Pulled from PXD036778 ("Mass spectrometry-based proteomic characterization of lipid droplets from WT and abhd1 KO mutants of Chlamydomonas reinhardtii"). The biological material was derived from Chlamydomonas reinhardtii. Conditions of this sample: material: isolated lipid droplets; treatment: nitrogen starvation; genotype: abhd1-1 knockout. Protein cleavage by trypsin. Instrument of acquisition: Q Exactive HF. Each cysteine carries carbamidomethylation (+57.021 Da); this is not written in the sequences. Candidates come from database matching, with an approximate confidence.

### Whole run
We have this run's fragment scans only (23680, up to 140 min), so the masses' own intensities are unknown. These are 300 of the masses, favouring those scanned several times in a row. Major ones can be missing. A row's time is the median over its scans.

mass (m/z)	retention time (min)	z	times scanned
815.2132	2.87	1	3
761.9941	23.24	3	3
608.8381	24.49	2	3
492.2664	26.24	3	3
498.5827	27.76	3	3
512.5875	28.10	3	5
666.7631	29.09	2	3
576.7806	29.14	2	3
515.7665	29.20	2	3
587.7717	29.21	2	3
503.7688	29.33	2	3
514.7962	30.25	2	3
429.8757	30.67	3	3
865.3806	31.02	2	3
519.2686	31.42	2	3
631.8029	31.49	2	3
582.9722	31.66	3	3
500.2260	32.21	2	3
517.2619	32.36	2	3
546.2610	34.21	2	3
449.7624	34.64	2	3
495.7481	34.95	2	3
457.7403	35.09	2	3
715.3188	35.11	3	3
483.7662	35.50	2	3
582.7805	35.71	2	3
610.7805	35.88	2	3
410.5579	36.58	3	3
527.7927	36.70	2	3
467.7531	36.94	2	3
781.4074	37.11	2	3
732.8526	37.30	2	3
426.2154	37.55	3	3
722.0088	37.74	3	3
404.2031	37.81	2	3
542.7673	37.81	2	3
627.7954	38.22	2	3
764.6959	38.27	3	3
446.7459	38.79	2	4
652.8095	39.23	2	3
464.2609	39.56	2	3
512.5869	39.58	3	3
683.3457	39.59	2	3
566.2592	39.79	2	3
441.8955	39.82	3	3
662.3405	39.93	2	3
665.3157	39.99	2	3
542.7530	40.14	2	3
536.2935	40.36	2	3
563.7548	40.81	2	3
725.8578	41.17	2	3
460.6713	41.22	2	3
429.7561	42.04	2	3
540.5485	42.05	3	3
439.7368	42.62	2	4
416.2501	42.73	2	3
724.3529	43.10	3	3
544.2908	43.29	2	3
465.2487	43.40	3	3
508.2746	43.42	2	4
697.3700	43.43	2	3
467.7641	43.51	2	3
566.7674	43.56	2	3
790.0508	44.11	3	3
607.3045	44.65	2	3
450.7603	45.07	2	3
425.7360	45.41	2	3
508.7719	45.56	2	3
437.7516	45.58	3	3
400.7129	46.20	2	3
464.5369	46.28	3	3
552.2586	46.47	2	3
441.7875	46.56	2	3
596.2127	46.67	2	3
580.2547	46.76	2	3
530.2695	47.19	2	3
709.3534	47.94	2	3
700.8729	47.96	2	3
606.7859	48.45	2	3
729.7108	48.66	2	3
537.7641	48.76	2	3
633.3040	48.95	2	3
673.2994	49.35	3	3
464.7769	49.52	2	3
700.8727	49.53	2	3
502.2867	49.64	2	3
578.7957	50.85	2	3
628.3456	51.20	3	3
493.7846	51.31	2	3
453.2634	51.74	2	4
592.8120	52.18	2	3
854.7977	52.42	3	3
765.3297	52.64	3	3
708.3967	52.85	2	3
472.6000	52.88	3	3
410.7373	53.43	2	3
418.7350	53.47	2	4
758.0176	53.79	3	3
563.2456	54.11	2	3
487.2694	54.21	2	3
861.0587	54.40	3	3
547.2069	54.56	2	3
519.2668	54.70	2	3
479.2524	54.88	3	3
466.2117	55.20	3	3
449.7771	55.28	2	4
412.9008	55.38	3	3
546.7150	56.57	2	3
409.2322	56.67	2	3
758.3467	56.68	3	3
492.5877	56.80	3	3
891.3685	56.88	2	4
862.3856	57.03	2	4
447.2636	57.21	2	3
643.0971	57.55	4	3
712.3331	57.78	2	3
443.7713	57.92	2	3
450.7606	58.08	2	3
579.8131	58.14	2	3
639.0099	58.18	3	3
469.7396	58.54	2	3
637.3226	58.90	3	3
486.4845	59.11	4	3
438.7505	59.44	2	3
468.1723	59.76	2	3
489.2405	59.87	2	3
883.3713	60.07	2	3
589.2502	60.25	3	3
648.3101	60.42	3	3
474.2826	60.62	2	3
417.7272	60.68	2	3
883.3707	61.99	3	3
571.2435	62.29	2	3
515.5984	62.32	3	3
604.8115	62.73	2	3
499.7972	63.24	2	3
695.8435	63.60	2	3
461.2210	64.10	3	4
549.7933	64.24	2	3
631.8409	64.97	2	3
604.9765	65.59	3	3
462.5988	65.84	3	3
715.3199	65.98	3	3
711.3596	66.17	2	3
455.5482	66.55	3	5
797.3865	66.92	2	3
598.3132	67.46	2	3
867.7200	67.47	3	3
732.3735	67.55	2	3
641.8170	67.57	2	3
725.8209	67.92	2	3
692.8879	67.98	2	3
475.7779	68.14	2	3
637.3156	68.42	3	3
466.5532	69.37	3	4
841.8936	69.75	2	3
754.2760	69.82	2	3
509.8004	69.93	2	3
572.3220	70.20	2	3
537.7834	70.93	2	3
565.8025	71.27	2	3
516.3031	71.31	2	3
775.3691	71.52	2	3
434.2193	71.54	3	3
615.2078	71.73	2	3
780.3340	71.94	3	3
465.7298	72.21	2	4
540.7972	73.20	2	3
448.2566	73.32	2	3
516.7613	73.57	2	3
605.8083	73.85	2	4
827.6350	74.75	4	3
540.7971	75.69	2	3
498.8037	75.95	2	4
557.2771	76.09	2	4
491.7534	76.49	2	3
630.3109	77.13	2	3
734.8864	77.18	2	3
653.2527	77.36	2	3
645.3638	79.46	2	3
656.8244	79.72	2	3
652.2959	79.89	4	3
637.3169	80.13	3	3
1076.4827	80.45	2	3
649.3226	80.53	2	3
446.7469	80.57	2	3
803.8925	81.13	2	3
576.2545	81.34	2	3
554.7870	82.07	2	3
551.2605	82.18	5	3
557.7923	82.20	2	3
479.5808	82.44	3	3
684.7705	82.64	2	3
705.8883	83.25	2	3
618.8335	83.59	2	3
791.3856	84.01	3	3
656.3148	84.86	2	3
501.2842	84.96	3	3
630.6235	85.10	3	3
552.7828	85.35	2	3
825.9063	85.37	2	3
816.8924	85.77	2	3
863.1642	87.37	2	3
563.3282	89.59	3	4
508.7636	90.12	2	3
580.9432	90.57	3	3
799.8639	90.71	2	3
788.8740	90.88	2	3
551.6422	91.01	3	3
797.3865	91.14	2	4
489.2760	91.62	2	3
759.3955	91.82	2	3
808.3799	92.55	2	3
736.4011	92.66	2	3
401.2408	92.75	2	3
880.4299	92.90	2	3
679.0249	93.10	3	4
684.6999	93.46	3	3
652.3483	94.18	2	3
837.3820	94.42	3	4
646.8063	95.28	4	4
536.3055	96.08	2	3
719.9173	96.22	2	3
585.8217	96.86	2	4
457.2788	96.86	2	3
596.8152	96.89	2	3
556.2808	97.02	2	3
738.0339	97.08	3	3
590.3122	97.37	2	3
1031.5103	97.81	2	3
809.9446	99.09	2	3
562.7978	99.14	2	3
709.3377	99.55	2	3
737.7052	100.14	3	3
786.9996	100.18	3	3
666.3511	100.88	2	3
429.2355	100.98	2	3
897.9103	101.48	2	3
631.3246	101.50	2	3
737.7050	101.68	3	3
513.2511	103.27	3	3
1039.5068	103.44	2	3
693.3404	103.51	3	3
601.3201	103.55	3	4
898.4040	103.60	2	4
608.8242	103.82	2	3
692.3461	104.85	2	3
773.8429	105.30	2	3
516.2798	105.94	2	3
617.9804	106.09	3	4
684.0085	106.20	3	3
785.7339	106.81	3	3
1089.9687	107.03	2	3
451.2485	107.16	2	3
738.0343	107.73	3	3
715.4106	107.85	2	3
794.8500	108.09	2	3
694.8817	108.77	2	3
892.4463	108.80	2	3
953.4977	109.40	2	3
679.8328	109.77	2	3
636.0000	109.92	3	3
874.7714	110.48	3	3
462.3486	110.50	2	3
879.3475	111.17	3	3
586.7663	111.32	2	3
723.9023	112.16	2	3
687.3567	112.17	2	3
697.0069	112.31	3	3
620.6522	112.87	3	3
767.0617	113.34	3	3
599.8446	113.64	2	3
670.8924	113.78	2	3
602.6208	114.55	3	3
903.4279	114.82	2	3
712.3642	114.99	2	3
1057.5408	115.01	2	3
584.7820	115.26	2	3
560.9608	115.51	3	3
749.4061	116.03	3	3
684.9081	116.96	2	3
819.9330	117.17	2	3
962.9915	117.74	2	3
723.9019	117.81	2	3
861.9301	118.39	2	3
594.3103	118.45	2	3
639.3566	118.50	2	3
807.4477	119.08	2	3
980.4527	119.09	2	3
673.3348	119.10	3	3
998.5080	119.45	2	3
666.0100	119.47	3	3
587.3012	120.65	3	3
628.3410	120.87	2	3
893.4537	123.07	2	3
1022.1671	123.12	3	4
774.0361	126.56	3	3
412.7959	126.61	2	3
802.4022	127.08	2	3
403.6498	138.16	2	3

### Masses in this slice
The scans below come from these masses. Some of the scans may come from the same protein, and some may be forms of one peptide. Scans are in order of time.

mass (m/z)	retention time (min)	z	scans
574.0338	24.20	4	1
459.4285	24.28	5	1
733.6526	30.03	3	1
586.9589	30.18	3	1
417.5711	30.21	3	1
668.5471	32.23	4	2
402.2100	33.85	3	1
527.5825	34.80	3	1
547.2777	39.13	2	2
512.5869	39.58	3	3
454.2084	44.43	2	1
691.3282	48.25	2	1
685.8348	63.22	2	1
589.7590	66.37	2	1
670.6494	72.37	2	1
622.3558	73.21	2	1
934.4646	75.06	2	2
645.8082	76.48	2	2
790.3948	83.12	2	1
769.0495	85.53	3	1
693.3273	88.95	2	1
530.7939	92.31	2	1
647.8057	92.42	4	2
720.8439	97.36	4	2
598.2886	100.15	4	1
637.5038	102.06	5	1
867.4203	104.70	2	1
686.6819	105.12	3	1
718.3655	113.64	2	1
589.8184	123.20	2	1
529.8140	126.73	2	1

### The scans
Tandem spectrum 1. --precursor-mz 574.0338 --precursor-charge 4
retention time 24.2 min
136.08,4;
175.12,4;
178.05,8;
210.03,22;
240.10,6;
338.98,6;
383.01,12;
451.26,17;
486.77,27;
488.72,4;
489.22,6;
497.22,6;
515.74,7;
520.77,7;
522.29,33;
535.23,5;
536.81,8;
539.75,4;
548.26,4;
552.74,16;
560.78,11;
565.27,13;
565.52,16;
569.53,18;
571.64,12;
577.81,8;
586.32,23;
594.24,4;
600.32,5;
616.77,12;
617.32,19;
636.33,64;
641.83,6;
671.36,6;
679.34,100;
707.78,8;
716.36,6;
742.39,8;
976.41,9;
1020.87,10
Call: EQEGHRQEQQAAAAAAASQRR
ID confidence: fairly high
Other possibilities: none
Annotation:
* 679.34 = y19³⁺
* 636.33 = y18³⁺
* 522.29 = y11²⁺
* 486.77 = y10²⁺
* 586.32 = y12²⁺
* 617.32 = y17³⁺
* 569.53 = precursor-H2O⁴⁺
* 451.26 = y9²⁺
* 552.74 = b9-H2O²⁺
* 616.77 = b10-H2O²⁺
* 571.64 = y16³⁺
* 976.41 = b8-H2O
* 742.39 = y7-NH3
* 577.81 = y12-NH3²⁺
* 240.10 = b2-H2O
* 671.36 = y6-NH3
* 641.83 = y13-NH3²⁺
* 600.32 = y5-NH3
* 488.72 = b8-H2O²⁺
* 175.12 = y1

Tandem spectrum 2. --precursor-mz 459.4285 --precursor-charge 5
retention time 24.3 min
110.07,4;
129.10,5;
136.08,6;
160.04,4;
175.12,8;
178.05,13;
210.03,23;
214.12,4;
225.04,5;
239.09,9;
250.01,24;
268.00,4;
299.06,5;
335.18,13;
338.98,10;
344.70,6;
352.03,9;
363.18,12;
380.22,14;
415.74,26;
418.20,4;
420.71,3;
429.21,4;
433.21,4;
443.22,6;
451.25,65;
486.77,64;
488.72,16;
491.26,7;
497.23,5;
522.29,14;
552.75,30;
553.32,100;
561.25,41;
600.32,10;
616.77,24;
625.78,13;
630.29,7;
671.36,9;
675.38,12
The same neutral mass as scan 1, in a different charge state and at about the same time. Recurring here: that scan's y1, y9²⁺, y10²⁺ and y11²⁺.
Call: EQEGHRQEQQAAAAAAASQRR
ID confidence: fairly high
Other possibilities: none
Annotation:
* 451.25 = y9²⁺
* 486.77 = y10²⁺
* 552.75 = b9-H2O²⁺
* 415.74 = y8²⁺
* 616.77 = b10-H2O²⁺
* 488.72 = b8-H2O²⁺
* 522.29 = y11²⁺
* 380.22 = y7²⁺
* 625.78 = b10²⁺
* 600.32 = y5-NH3
* 671.36 = y6-NH3
* 175.12 = y1
* 344.70 = y6²⁺
* 110.07 = immonium H
* 214.12 = int(AAA)

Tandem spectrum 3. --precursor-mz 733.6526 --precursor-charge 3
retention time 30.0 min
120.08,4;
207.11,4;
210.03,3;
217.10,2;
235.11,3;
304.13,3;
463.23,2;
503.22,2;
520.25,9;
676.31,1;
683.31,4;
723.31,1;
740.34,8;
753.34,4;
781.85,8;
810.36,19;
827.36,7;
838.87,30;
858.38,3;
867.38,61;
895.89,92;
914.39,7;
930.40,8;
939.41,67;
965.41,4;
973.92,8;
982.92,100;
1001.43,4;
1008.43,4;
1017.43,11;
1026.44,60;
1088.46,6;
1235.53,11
Call: FSSSGGGGGGGRFSSSSGYGGGSSR
ID confidence: high
Other possibilities: none
Annotation:
* 982.92 = y23²⁺
* 895.89 = y21²⁺
* 939.41 = y22²⁺
* 867.38 = y20²⁺
* 1026.44 = y24²⁺
* 838.87 = y19²⁺
* 810.36 = y18²⁺
* 1235.53 = y13
* 1017.43 = y24-H2O²⁺
* 520.25 = y6
* 781.85 = y17²⁺
* 930.40 = y22-H2O²⁺
* 740.34 = y8
* 973.92 = y23-H2O²⁺
* 827.36 = y9
* 914.39 = y10
* 1088.46 = y12
* 1001.43 = y11
* 753.34 = y16²⁺
* 120.08 = immonium F
* 207.11 = a2
* 683.31 = y7
* 858.38 = y20-H2O²⁺
* 235.11 = b2
* 304.13 = b3-H2O
* 217.10 = b2-H2O
* 503.22 = y6-NH3
* 463.23 = y5
* 723.31 = y8-NH3

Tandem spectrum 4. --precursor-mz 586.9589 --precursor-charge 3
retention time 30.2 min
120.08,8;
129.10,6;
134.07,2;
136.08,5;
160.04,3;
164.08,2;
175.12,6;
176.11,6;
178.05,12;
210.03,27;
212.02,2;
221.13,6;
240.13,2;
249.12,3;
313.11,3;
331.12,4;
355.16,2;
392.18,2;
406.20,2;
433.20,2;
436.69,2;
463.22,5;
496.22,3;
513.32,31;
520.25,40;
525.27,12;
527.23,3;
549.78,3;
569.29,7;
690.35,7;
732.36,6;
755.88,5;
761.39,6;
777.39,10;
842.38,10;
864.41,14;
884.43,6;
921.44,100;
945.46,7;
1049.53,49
Call: FTSSSSIKGSSGLGGGSSR
ID confidence: high
Other possibilities: none
Annotation:
* 921.44 = y11
* 1049.53 = y12
* 520.25 = y6
* 864.41 = y10
* 525.27 = y12²⁺
* 777.39 = y9
* 120.08 = immonium F
* 690.35 = y8
* 221.13 = a2
* 175.12 = y1
* 755.88 = y17²⁺
* 463.22 = y5
* 249.12 = b2
* 406.20 = y4

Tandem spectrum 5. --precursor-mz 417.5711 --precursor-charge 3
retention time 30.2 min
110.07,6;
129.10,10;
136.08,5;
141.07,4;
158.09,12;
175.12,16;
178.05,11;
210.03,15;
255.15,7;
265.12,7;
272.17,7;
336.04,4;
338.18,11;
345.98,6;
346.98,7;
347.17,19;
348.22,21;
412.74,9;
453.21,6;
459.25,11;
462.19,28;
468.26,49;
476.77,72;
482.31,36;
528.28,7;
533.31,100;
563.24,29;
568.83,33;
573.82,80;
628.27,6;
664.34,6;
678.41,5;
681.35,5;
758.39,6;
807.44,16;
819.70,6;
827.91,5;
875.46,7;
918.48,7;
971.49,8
Call: NALQEGRPIPR
ID confidence: high
Other possibilities: none
Annotation:
* 533.31 = y9²⁺
* 476.77 = y8²⁺
* 468.26 = y8-NH3²⁺
* 482.31 = y4
* 568.83 = y10²⁺
* 348.22 = y6²⁺
* 807.44 = y7-NH3
* 175.12 = y1
* 158.09 = a2
* 412.74 = y7²⁺
* 255.15 = y2-NH3
* 272.17 = y2
* 678.41 = y6-NH3

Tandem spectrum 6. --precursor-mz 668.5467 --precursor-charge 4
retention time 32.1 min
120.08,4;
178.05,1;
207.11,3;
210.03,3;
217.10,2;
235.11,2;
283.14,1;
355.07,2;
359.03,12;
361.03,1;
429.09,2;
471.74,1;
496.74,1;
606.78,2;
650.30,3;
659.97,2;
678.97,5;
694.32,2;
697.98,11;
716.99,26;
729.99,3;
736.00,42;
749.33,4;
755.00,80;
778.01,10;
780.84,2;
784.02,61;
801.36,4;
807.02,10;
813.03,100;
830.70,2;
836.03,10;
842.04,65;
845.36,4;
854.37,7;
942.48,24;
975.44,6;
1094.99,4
Call: FSSSGGGGGGGRFSSSSGYGGGSSRVCGR
ID confidence: high
Other possibilities: none
Annotation:
* 813.03 = y27³⁺
* 755.00 = y25³⁺
* 842.04 = y28³⁺
* 784.02 = y26³⁺
* 736.00 = y24³⁺
* 716.99 = y23³⁺
* 697.98 = y22³⁺
* 854.37 = y17²⁺
* 975.44 = y10-NH3
* 678.97 = y21³⁺
* 1094.99 = y24-NH3²⁺
* 845.36 = y17-H2O²⁺
* 120.08 = immonium F
* 207.11 = a2
* 650.30 = y13²⁺
* 606.78 = y12²⁺
* 659.97 = y20³⁺
* 780.84 = y16²⁺
* 235.11 = b2
* 217.10 = b2-H2O
* 496.74 = y10²⁺

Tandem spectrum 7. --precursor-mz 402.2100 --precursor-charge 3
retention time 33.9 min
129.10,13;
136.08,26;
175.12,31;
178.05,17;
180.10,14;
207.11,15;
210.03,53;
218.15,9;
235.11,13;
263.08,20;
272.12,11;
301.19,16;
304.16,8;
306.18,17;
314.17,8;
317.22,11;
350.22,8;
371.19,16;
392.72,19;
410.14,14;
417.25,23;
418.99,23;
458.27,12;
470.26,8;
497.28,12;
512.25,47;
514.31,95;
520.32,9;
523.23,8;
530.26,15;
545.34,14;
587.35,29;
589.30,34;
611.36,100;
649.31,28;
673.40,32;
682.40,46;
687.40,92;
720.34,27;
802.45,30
Call: LM(+15.99)DFAPPNKR
ID confidence: high
Other possibilities: none
Annotation:
* 611.36 = y5
* 514.31 = y4
* 682.40 = y6
* 175.12 = y1
* 417.25 = y3
* 306.18 = y5²⁺
* 530.26 = b5-CH4SO
* 410.14 = int(M(+15.99)DF)
* 497.28 = y4-NH3
* 523.23 = b4

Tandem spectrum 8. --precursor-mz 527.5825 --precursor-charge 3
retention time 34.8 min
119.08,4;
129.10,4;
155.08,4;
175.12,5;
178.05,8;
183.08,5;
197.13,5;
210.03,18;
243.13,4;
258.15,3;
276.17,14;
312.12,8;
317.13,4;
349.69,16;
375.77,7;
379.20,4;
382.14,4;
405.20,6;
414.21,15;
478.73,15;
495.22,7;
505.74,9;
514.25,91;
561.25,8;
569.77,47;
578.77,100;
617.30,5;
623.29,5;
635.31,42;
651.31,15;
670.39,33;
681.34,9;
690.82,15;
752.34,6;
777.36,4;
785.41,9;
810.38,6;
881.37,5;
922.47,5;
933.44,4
Call: (-17.03)-QAELEAEEHRETR
ID confidence: high
Other possibilities: none
Annotation:
* 578.77 = y9²⁺
* 514.25 = y8²⁺
* 569.77 = y9-H2O²⁺
* 635.31 = y10²⁺
* 349.69 = y5²⁺
* 414.21 = y6²⁺
* 478.73 = y7²⁺
* 690.82 = y11-H2O²⁺
* 276.17 = y2
* 505.74 = y8-NH3²⁺
* 312.12 = b3
* 810.38 = y6-NH3
* 183.08 = b2
* 175.12 = y1
* 155.08 = a2
* 243.13 = int(EL)

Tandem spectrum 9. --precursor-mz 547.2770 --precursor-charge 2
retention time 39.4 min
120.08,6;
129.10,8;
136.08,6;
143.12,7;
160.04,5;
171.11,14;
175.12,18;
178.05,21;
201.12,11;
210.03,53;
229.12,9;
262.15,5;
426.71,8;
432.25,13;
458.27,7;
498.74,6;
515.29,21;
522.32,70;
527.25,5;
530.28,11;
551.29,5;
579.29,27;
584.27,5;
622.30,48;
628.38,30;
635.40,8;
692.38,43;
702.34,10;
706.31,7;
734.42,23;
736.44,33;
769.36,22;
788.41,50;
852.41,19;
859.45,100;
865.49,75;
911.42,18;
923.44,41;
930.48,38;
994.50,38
Call: VAACLM(+15.99)SGIR
ID confidence: high
Other possibilities: none
Annotation:
* 859.45 = y8-CH4SO
* 788.41 = y7-CH4SO
* 692.38 = y6
* 923.44 = y8
* 930.48 = y9-CH4SO
* 628.38 = y6-CH4SO
* 579.29 = y5
* 515.29 = y5-CH4SO
* 852.41 = y7
* 175.12 = y1
* 171.11 = b2
* 432.25 = y4
* 426.71 = y7²⁺
* 143.12 = a2

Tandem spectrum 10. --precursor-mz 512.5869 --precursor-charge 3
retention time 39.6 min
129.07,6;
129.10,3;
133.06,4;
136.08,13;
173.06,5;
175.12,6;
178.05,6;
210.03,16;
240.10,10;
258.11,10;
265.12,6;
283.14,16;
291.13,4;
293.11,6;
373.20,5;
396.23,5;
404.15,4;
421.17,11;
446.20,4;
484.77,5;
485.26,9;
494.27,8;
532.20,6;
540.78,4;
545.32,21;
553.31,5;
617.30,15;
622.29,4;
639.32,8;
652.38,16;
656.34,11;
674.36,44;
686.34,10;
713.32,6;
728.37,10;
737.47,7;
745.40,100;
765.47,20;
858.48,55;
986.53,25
Call: (+42.01)-SQYEQLAEQNRK
ID confidence: fairly high
Other possibilities: none
Annotation:
* 745.40 = y6
* 858.48 = y7
* 674.36 = y5
* 986.53 = y8
* 545.32 = y4
* 136.08 = immonium Y
* 421.17 = b3
* 656.34 = y5-H2O
* 240.10 = b2-H2O
* 258.11 = b2
* 728.37 = y6-NH3
* 485.26 = y8-NH3²⁺
* 532.20 = b4-H2O
* 293.11 = int(YE)
* 265.12 = int(YE-CO)
* 373.20 = y6²⁺
* 484.77 = y8-H2O²⁺
* 129.10 = y1-H2O

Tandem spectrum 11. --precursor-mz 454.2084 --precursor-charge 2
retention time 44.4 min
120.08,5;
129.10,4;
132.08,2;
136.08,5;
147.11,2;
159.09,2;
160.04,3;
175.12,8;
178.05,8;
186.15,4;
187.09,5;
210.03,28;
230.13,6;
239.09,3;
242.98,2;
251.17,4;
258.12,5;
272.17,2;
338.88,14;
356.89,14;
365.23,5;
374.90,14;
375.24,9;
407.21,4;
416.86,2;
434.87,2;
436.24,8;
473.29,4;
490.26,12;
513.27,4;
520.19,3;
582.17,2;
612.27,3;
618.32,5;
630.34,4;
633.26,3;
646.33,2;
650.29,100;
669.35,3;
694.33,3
Call: AWCDSIR
ID confidence: high
Other possibilities: none
Annotation:
* 650.29 = y5
* 490.26 = y4
* 375.24 = y3
* 175.12 = y1
* 230.13 = a2
* 258.12 = b2
* 633.26 = y5-NH3
* 159.09 = immonium W

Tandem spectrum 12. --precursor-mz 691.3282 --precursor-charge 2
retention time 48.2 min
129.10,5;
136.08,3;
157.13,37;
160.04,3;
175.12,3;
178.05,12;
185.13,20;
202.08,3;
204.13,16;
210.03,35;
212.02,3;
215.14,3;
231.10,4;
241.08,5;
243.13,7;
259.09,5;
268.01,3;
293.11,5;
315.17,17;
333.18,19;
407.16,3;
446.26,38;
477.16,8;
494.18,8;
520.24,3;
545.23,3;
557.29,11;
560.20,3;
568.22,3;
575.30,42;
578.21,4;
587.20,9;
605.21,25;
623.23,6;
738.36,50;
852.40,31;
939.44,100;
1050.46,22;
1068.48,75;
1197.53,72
Call: ALEESNYELEGK
ID confidence: high
Other possibilities: none
Annotation:
* 939.44 = y8
* 1068.48 = y9
* 1197.53 = y10
* 738.36 = y6
* 575.30 = y5
* 446.26 = y4
* 157.13 = a2
* 852.40 = y7
* 1050.46 = y9-H2O
* 185.13 = b2
* 333.18 = y3
* 315.17 = y3-H2O
* 204.13 = y2
* 557.29 = y5-H2O
* 243.13 = int(LE)
* 129.10 = y1-H2O
* 241.08 = int(EE-H2O)
* 293.11 = int(YE)
* 259.09 = int(EE)
* 231.10 = int(EE-CO)
* 215.14 = int(LE-CO)
* 520.24 = int(NYEL)
* 407.16 = int(NYE)
* 136.08 = immonium Y
* 202.08 = int(SN)

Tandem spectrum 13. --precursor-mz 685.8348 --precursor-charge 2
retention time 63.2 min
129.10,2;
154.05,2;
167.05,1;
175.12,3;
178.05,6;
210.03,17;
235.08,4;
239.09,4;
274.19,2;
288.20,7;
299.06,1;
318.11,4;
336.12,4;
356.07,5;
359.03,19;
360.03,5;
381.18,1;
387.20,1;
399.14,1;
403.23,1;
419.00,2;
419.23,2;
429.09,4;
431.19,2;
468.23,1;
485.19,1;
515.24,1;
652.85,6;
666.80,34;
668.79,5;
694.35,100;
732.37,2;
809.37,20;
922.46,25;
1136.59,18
Call: SM(+15.99)TLLDPTYASR
ID confidence: high
Other possibilities: none
Annotation:
* 694.35 = y6
* 922.46 = y8
* 809.37 = y7
* 1136.59 = y10
* 318.11 = b3-H2O
* 235.08 = b2
* 336.12 = b3
* 175.12 = y1
* 431.19 = b4-H2O

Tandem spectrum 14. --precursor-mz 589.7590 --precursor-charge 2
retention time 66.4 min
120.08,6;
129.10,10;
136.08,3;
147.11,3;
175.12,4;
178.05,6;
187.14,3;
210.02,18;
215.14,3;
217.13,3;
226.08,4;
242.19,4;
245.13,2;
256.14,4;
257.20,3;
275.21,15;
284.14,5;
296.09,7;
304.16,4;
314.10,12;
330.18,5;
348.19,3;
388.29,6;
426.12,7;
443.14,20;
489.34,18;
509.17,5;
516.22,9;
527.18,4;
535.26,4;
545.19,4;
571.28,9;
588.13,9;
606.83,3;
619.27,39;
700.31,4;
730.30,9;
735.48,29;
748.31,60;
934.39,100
Call: FPWEGEEER
ID confidence: high
Other possibilities: none
Annotation:
* 934.39 = y7
* 748.31 = y6
* 619.27 = y5
* 730.30 = y6-H2O
* 516.22 = y8²⁺
* 120.08 = immonium F
* 284.14 = int(PW)
* 175.12 = y1
* 304.16 = y2
* 256.14 = int(PW-CO)
* 217.13 = a2
* 245.13 = b2

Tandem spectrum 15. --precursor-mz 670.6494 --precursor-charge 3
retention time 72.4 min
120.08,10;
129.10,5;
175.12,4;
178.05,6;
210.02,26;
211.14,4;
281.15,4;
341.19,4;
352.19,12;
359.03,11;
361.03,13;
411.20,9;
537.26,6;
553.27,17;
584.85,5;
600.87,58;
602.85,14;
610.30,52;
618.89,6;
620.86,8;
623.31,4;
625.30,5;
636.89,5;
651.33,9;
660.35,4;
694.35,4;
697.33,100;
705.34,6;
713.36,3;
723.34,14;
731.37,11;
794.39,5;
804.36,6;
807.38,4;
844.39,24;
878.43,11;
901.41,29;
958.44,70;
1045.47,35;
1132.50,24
Call: SSKGSLGGGFSSGGFSGGSFSR
ID confidence: fairly high
Other possibilities: none
Annotation:
* 697.33 = y7
* 958.44 = y10
* 610.30 = y6
* 1045.47 = y11
* 901.41 = y9
* 844.39 = y8
* 1132.50 = y12
* 553.27 = y5
* 731.37 = b9
* 878.43 = b10
* 120.08 = immonium F
* 175.12 = y1
* 713.36 = b9-H2O

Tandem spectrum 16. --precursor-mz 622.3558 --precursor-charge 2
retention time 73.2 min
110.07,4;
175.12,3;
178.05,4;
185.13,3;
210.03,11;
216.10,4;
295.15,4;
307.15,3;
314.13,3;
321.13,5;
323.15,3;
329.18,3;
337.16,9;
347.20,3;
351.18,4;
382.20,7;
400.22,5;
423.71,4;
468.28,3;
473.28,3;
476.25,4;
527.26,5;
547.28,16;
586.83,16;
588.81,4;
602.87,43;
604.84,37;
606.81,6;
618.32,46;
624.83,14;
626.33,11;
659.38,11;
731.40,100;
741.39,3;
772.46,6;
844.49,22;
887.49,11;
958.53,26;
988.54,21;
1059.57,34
Call: LATNILAAEATR
ID confidence: high
Other possibilities: none
Annotation:
* 731.40 = y7
* 618.32 = y6
* 1059.57 = y10
* 958.53 = y9
* 844.49 = y8
* 547.28 = y5
* 382.20 = b4-H2O
* 400.22 = b4
* 216.10 = int(TN)
* 476.25 = y4
* 185.13 = b2
* 175.12 = y1
* 347.20 = y3
* 329.18 = int(TNI)

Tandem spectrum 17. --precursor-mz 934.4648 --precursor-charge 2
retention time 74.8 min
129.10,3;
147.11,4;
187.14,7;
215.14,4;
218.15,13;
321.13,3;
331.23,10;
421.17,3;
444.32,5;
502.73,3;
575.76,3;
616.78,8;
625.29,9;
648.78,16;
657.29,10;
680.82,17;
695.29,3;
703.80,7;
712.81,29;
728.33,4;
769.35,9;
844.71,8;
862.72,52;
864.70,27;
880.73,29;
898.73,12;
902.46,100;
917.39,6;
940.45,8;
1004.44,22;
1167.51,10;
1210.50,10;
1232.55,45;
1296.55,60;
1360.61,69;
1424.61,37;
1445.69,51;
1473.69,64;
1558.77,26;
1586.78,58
Call: TLNDM(+15.99)RQEYEQLIAK
ID confidence: high
Other possibilities: none
Annotation:
* 902.46 = precursor-CH4SO²⁺
* 1360.61 = b11-CH4SO
* 1473.69 = b12-CH4SO
* 1296.55 = b10
* 1586.78 = b13-CH4SO
* 1232.55 = b10-CH4SO
* 1424.61 = b11
* 712.81 = b11²⁺
* 1004.44 = b8
* 648.78 = b10²⁺
* 218.15 = y2
* 331.23 = y3
* 1167.51 = b9
* 769.35 = b12²⁺
* 187.14 = a2
* 703.80 = b11-H2O²⁺
* 444.32 = y4
* 215.14 = b2
* 147.11 = y1
* 502.73 = b8²⁺
* 129.10 = y1-H2O
* 421.17 = int(QEY)

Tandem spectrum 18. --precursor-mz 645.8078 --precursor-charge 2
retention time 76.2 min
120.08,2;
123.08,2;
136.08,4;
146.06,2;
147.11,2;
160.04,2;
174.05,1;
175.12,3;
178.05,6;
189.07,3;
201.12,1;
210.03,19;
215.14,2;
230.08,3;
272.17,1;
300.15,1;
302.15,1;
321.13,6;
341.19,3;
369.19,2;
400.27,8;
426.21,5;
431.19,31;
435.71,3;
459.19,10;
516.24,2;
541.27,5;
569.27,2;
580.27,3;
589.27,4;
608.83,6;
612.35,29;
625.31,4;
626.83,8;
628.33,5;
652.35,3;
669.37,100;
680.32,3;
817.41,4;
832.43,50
Call: no confident match

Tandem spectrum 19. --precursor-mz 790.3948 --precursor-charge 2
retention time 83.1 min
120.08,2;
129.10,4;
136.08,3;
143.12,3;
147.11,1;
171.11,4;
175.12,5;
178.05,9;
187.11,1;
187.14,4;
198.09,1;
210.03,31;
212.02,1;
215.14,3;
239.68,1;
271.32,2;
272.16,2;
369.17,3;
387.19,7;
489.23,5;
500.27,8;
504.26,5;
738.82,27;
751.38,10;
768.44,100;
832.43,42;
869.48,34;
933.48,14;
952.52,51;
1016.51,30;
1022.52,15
Call: GLTDIM(+15.99)TPLQTAM(+15.99)R
ID confidence: high
Other possibilities: none
Annotation:
* 768.44 = y7-CH4SO
* 832.43 = y7
* 869.48 = y8-CH4SO
* 1016.51 = y9-CH4SO
* 933.48 = y8
* 500.27 = b5
* 387.19 = b4
* 175.12 = y1
* 171.11 = b2
* 369.17 = b4-H2O
* 143.12 = a2
* 272.16 = b3

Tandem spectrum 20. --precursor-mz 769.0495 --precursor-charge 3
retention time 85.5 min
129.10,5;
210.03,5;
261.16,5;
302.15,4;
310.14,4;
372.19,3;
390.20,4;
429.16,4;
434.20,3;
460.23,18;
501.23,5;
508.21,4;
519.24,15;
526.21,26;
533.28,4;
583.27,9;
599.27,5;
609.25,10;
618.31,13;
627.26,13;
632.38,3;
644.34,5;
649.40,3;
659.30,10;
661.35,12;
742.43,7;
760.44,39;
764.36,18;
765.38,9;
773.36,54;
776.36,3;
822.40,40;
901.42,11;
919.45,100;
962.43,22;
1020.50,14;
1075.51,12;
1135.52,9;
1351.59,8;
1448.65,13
Call: VKVSFAQPPDTDTPGFVEENK
ID confidence: high
Other possibilities: none
Annotation:
* 919.45 = y8
* 773.36 = y14²⁺
* 822.40 = y7
* 760.44 = b7
* 526.21 = int(PPDTD)
* 764.36 = y14-H2O²⁺
* 460.23 = y8²⁺
* 519.24 = y4
* 1020.50 = y9
* 1448.65 = y13
* 618.31 = y5
* 627.26 = int(PPDTDT)
* 659.30 = int(PGFVEE)
* 1135.52 = y10
* 765.38 = y6
* 742.43 = b7-H2O
* 129.10 = y1-H2O
* 261.16 = y2
* 501.23 = y4-H2O
* 390.20 = y3
* 302.15 = int(PGF)
* 310.14 = int(PPD)
* 429.16 = int(PDTD)
* 632.38 = b6
* 434.20 = int(SFAQ)
* 372.19 = y3-H2O

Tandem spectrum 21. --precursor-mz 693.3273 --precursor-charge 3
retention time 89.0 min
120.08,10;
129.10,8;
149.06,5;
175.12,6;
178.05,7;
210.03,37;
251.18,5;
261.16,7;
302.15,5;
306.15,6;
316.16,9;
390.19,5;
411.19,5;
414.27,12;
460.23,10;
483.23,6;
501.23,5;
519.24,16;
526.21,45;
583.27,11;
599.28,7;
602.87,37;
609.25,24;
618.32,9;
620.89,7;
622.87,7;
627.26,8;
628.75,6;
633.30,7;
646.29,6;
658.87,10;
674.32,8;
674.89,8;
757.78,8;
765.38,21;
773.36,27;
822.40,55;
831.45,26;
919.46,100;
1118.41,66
Relative to scan 20, this peptide measures about 227.17 Da lighter. Shared peaks include that scan's y3, y4, y5, y6, y7, y8, y8²⁺ and y14²⁺.
Call: VSFAQPPDTDTPGFVEENK
ID confidence: fairly high
Other possibilities: none
Annotation:
* 919.46 = y8
* 822.40 = y7
* 526.21 = int(PPDTD)
* 773.36 = y14²⁺
* 765.38 = y6
* 519.24 = y4
* 460.23 = y8²⁺
* 120.08 = immonium F
* 316.16 = b3-H2O
* 618.32 = y5
* 627.26 = int(PPDTDT)
* 129.10 = y1-H2O
* 261.16 = y2
* 306.15 = int(SFA)
* 501.23 = y4-H2O
* 390.19 = y3
* 411.19 = int(PPDT)
* 302.15 = int(PGF)

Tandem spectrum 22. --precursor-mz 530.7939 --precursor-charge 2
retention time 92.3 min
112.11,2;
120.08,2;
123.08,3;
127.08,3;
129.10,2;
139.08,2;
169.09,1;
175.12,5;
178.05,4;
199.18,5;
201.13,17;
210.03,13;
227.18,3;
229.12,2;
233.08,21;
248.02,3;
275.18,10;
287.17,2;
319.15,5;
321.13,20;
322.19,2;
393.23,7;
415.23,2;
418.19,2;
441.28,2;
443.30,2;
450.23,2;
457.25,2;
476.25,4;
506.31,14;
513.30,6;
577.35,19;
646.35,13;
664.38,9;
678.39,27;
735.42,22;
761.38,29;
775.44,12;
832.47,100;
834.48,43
Call: DIGPTALAFR
ID confidence: high
Other possibilities: none
Annotation:
* 832.47 = y8
* 678.39 = y6
* 577.35 = y5
* 201.13 = a2
* 506.31 = y4
* 775.44 = y7
* 393.23 = y3
* 175.12 = y1
* 229.12 = b2
* 322.19 = y2
* 120.08 = immonium F

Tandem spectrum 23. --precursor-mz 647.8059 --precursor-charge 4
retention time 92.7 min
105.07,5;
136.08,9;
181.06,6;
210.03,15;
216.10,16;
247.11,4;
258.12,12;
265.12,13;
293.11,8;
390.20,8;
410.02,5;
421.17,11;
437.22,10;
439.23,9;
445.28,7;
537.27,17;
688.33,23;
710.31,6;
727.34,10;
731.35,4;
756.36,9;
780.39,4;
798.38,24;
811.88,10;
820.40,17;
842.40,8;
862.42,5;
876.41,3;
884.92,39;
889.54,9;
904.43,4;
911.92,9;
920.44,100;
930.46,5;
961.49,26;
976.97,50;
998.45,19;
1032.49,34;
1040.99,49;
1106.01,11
Call: SQYEQLAEQNRKDAEAW(+3.99)FNEK
ID confidence: fairly high
Other possibilities: none
Annotation:
* 920.44 = y15²⁺
* 976.97 = y16²⁺
* 1040.99 = y17²⁺
* 884.92 = y14²⁺
* 1032.49 = y17-NH3²⁺
* 798.38 = y6
* 998.45 = y8
* 537.27 = y4
* 820.40 = b7
* 216.10 = b2
* 265.12 = int(YE-CO)
* 421.17 = int(QYE)
* 811.88 = y13-NH3²⁺
* 727.34 = y5
* 911.92 = y15-NH3²⁺
* 756.36 = y12²⁺
* 136.08 = immonium Y
* 390.20 = y3
* 293.11 = int(YE)
* 710.31 = y5-NH3
* 731.35 = b6-H2O
* 876.41 = y14-NH3²⁺

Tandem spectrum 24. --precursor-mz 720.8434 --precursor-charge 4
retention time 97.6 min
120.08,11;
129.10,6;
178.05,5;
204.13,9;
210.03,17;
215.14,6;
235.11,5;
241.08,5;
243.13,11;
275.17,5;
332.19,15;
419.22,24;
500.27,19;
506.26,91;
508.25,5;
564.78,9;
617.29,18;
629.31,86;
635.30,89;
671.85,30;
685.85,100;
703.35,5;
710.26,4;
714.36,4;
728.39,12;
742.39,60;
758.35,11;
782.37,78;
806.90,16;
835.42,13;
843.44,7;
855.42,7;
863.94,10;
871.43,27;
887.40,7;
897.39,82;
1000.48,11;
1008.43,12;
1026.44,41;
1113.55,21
Call: LEKEIETYHNLLEGGQEDFESSGAGK
ID confidence: high
Other possibilities: none
Annotation:
* 685.85 = b11²⁺
* 506.26 = y6
* 635.30 = y7
* 629.31 = b10²⁺
* 897.39 = y9
* 782.37 = y8
* 742.39 = b6
* 1026.44 = y10
* 419.22 = y5
* 500.27 = b4
* 617.29 = y7-H2O
* 806.90 = b13²⁺
* 332.19 = y4
* 835.42 = b14²⁺
* 1008.43 = y10-H2O
* 120.08 = immonium F
* 863.94 = b15²⁺
* 204.13 = y2
* 843.44 = b7
* 855.42 = b15-NH3²⁺
* 129.10 = y1-H2O
* 215.14 = a2
* 275.17 = y3

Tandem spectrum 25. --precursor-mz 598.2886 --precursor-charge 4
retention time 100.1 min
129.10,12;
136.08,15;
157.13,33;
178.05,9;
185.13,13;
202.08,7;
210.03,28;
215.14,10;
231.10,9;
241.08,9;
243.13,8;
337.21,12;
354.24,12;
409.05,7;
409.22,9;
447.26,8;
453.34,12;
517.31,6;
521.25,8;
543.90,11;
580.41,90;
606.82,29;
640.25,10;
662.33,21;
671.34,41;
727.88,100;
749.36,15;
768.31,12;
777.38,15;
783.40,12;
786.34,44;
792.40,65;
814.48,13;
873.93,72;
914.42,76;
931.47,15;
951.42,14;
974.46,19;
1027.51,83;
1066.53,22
Call: ALEESNYELEGKIKEW(+31.99)YEK
ID confidence: fairly high
Other possibilities: none
Annotation:
* 727.88 = y11²⁺
* 1027.51 = y7
* 914.42 = y6
* 873.93 = y13²⁺
* 792.40 = y12²⁺
* 786.34 = y5
* 671.34 = y10²⁺
* 157.13 = a2
* 606.82 = y9²⁺
* 662.33 = y10-H2O²⁺
* 974.46 = y15²⁺
* 136.08 = immonium Y
* 185.13 = b2
* 129.10 = y1-H2O
* 783.40 = y12-H2O²⁺
* 768.31 = y5-H2O
* 640.25 = y4-NH3
* 215.14 = int(LE-CO)
* 243.13 = int(LE)
* 202.08 = int(SN)

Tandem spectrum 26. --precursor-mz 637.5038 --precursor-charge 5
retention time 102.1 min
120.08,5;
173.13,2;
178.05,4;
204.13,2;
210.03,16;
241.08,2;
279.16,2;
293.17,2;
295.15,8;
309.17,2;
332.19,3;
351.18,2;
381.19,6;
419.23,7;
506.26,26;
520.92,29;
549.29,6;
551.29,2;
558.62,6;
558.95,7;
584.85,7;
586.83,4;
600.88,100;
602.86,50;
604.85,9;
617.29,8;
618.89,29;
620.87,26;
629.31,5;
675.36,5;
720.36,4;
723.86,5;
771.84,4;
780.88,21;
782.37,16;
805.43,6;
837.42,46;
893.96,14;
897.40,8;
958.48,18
Compared with scan 24, this peptide measures about 303.14 Da heavier. Shared peaks include scan 24's y2, y4, y5, y6, y8 and y9. Shifted by that mass, divided by the ion's charge: scan 24's b10²⁺ to 780.88 (b12²⁺ here), b11²⁺ to 837.42 (b13²⁺ here), b13²⁺ to 958.48 (b15²⁺ here).
Call: M(+15.99)RLEKEIETYHNLLEGGQEDFESSGAGK
ID confidence: fairly high
Other possibilities: none
Annotation:
* 837.42 = b13²⁺
* 520.92 = b12³⁺
* 506.26 = y6
* 780.88 = b12²⁺
* 958.48 = b15²⁺
* 782.37 = y8
* 893.96 = b14²⁺
* 617.29 = y7-H2O
* 897.40 = y9
* 419.23 = y5
* 558.95 = b13³⁺ iso1
* 558.62 = b13³⁺
* 723.86 = b11²⁺
* 120.08 = immonium F
* 332.19 = y4
* 204.13 = y2

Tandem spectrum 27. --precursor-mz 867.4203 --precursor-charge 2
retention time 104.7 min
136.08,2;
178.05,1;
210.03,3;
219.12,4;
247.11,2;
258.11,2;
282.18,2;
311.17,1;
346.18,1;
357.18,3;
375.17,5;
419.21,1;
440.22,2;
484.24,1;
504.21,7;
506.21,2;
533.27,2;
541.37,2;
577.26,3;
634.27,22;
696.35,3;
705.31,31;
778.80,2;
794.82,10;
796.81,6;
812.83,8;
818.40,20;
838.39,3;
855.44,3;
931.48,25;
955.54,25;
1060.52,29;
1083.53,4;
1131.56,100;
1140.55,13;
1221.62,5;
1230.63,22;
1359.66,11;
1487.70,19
Call: M(+15.99)VQEVAELIAGACGGGR
ID confidence: high
Other possibilities: none
Annotation:
* 1131.56 = y12
* 705.31 = y8
* 1060.52 = y11
* 931.48 = y10
* 634.27 = y7
* 1230.63 = y13
* 818.40 = y9
* 1140.55 = b11-NH3
* 1359.66 = y14
* 504.21 = b4
* 375.17 = b3
* 1083.53 = b10-NH3
* 219.12 = a2
* 357.18 = int(VQE)
* 577.26 = y6
* 506.21 = y5
* 258.11 = int(QE)
* 440.22 = b4-CH4SO
* 247.11 = b2
* 311.17 = b3-CH4SO
* 346.18 = y4

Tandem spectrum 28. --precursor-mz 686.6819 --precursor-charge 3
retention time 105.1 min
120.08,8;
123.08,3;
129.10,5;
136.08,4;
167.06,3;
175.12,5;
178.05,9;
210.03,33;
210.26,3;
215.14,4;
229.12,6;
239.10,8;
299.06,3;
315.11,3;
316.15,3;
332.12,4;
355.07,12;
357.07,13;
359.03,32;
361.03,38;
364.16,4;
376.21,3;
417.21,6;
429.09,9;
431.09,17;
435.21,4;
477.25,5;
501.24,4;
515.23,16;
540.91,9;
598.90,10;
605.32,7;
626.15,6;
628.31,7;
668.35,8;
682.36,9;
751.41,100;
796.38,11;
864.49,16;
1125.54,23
Call: IDSFLTESSDVLPEHIQK
ID confidence: low
Other possibilities: none
Annotation:
* 751.41 = y6
* 864.49 = y7
* 120.08 = immonium F
* 229.12 = b2
* 477.25 = int(LPEH)
* 129.10 = y1-H2O
* 364.16 = int(PEH)
* 316.15 = b3
* 376.21 = y6²⁺

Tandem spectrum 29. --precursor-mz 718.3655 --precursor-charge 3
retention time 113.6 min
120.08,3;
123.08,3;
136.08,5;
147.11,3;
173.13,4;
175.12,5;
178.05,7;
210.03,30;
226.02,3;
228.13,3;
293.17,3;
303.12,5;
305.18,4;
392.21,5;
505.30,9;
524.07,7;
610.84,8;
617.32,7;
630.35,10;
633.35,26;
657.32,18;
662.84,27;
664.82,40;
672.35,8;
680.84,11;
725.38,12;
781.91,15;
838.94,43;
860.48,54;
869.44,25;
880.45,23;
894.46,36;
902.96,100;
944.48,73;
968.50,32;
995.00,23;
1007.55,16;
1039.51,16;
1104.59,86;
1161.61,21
Call: VTM(+15.99)QNLNDRLASYLENVR picked at isotope +1
ID confidence: fairly high
Other possibilities: none
Annotation:
* 902.96 = y15²⁺
* 838.94 = y14²⁺
* 894.46 = y15-NH3²⁺
* 880.45 = y7
* 781.91 = y13²⁺
* 725.38 = y12²⁺
* 630.35 = y5
* 610.84 = y10²⁺
* 136.08 = immonium Y
* 175.12 = y1
* 173.13 = a2

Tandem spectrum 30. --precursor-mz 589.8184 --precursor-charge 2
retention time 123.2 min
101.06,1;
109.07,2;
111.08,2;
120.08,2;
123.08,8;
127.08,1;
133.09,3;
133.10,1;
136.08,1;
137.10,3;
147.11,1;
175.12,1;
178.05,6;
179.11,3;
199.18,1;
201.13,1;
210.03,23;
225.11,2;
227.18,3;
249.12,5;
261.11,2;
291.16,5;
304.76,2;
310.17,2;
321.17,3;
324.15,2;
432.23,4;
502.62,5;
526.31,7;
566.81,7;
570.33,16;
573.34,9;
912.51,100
Call: unknown

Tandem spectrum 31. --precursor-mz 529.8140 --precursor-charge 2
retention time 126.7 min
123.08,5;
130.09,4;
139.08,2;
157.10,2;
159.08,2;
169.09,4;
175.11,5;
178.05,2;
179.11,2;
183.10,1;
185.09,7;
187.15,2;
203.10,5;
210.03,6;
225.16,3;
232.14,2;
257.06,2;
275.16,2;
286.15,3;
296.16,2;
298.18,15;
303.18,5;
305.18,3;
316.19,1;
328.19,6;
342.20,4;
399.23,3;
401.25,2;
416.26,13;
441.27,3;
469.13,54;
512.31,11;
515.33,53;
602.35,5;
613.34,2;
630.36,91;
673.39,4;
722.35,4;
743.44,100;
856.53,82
Call: TTLLDVLAGR
ID confidence: high
Other possibilities: none
Annotation:
* 743.44 = y7
* 630.36 = y6
* 856.53 = y8
* 515.33 = y5
* 298.18 = b3-H2O
* 416.26 = y4
* 185.09 = b2-H2O
* 328.19 = int(LDV)
* 203.10 = b2
* 175.11 = a2
* 303.18 = y3
* 342.20 = int(LLD)
* 286.15 = y3-NH3
* 441.27 = int(LLDV)
* 613.34 = y6-NH3
* 232.14 = y2
* 316.19 = b3

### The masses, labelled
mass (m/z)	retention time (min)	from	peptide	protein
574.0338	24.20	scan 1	EQEGHRQEQQAAAAAAASQRR	AB hydrolase-1 domain-containing protein (A0A2K3DNW7)
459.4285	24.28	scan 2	EQEGHRQEQQAAAAAAASQRR	AB hydrolase-1 domain-containing protein (A0A2K3DNW7)
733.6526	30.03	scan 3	FSSSGGGGGGGRFSSSSGYGGGSSR	KRT9 of Homo sapiens (or a close relative), a contaminant
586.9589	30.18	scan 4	FTSSSSIKGSSGLGGGSSR	KRT17 of Homo sapiens (or a close relative), a contaminant
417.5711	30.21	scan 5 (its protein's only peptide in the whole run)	NALQEGRPIPR	Uncharacterized protein (A0A2K3E5T9) (rests on one peptide)
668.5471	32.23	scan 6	FSSSGGGGGGGRFSSSSGYGGGSSRVCGR	KRT9 of Homo sapiens (or a close relative), a contaminant
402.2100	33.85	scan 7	LM(+15.99)DFAPPNKR	Uncharacterized protein (A8IP37)
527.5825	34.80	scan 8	(-17.03)-QAELEAEEHRETR	Mitochondrial carrier protein (A0A2K3E1H9)
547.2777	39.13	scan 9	VAACLM(+15.99)SGIR	3-dehydrosphinganine reductase (A0A2K3CP34)
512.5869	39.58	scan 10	(+42.01)-SQYEQLAEQNRK	KRT10 of Homo sapiens (or a close relative), a contaminant
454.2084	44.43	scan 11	AWCDSIR	Phosphodiesterase (A0A2K3D180)
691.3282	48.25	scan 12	ALEESNYELEGK	KRT10 of Homo sapiens (or a close relative), a contaminant
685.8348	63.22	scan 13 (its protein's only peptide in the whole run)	SM(+15.99)TLLDPTYASR	dolichyl-diphosphooligosaccharide--protein glycotransferase (A0A2K3DDT9) (rests on one peptide)
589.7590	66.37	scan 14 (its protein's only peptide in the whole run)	FPWEGEEER	Thioredoxin domain-containing protein (A0A2K3CSL7) (rests on one peptide)
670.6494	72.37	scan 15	SSKGSLGGGFSSGGFSGGSFSR	KRT10 of Homo sapiens (or a close relative), a contaminant
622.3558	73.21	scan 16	LATNILAAEATR	Uncharacterized protein (A8IP37)
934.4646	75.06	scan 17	TLNDM(+15.99)RQEYEQLIAK	KRT9 of Homo sapiens (or a close relative), a contaminant
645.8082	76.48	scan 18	unlabelled	-
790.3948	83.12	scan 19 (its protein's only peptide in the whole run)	GLTDIM(+15.99)TPLQTAM(+15.99)R	VWFA domain-containing protein (A0A2K3DGS4) (rests on one peptide)
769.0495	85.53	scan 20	VKVSFAQPPDTDTPGFVEENK	3-dehydrosphinganine reductase (A0A2K3CP34)
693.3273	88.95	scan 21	VSFAQPPDTDTPGFVEENK	3-dehydrosphinganine reductase (A0A2K3CP34)
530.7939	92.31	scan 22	DIGPTALAFR	Uncharacterized protein (A0A2K3DEA0)
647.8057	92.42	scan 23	SQYEQLAEQNRKDAEAW(+3.99)FNEK	KRT10 of Homo sapiens (or a close relative), a contaminant
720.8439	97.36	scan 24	LEKEIETYHNLLEGGQEDFESSGAGK	KRT9 of Homo sapiens (or a close relative), a contaminant
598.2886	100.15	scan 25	ALEESNYELEGKIKEW(+31.99)YEK	KRT10 of Homo sapiens (or a close relative), a contaminant
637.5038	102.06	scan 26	M(+15.99)RLEKEIETYHNLLEGGQEDFESSGAGK	KRT9 of Homo sapiens (or a close relative), a contaminant
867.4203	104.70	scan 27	M(+15.99)VQEVAELIAGACGGGR	AB hydrolase-1 domain-containing protein (A0A2K3DNW7)
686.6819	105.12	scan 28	IDSFLTESSDVLPEHIQK (uncertain)	ABC transporter domain-containing protein (A0A2K3DIH7), if the peptide is right
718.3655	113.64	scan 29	VTM(+15.99)QNLNDRLASYLENVR picked at isotope +1	-
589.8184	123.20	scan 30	unlabelled	-
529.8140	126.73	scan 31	TTLLDVLAGR	ABC transporter domain-containing protein (A0A2K3DIH7)

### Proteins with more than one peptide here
- Scans 1, 2 and 27: 2 peptides of AB hydrolase-1 domain-containing protein (CHLRE_06g278119v5, A0A2K3DNW7). These scans cover residues 215-235 and 457-473 of its 504 residues.
- Scans 3, 6, 17, 24 and 26: 5 peptides of Keratin, type I cytoskeletal 9 (KRT9, P35527, Homo sapiens), a common contaminant. These scans cover residues 35-63, 322-336 and 445-472 of its 623 residues.
- Scans 7 and 16: 2 peptides of Uncharacterized protein (CHLRE_06g298350v5, A8IP37). These scans cover residues 100-111 and 225-234 of its 425 residues.
- Scans 9, 20 and 21: 3 peptides of 3-dehydrosphinganine reductase (CHLRE_17g702750v5, A0A2K3CP34). These scans cover residues 188-208 and 230-239 of its 340 residues.
- Scans 10, 12, 15, 23 and 25: 5 peptides of Keratin, type I cytoskeletal 10 (KRT10, P13645, Homo sapiens), a common contaminant. These scans cover residues 38-59, 166-184 and 323-343 of its 584 residues.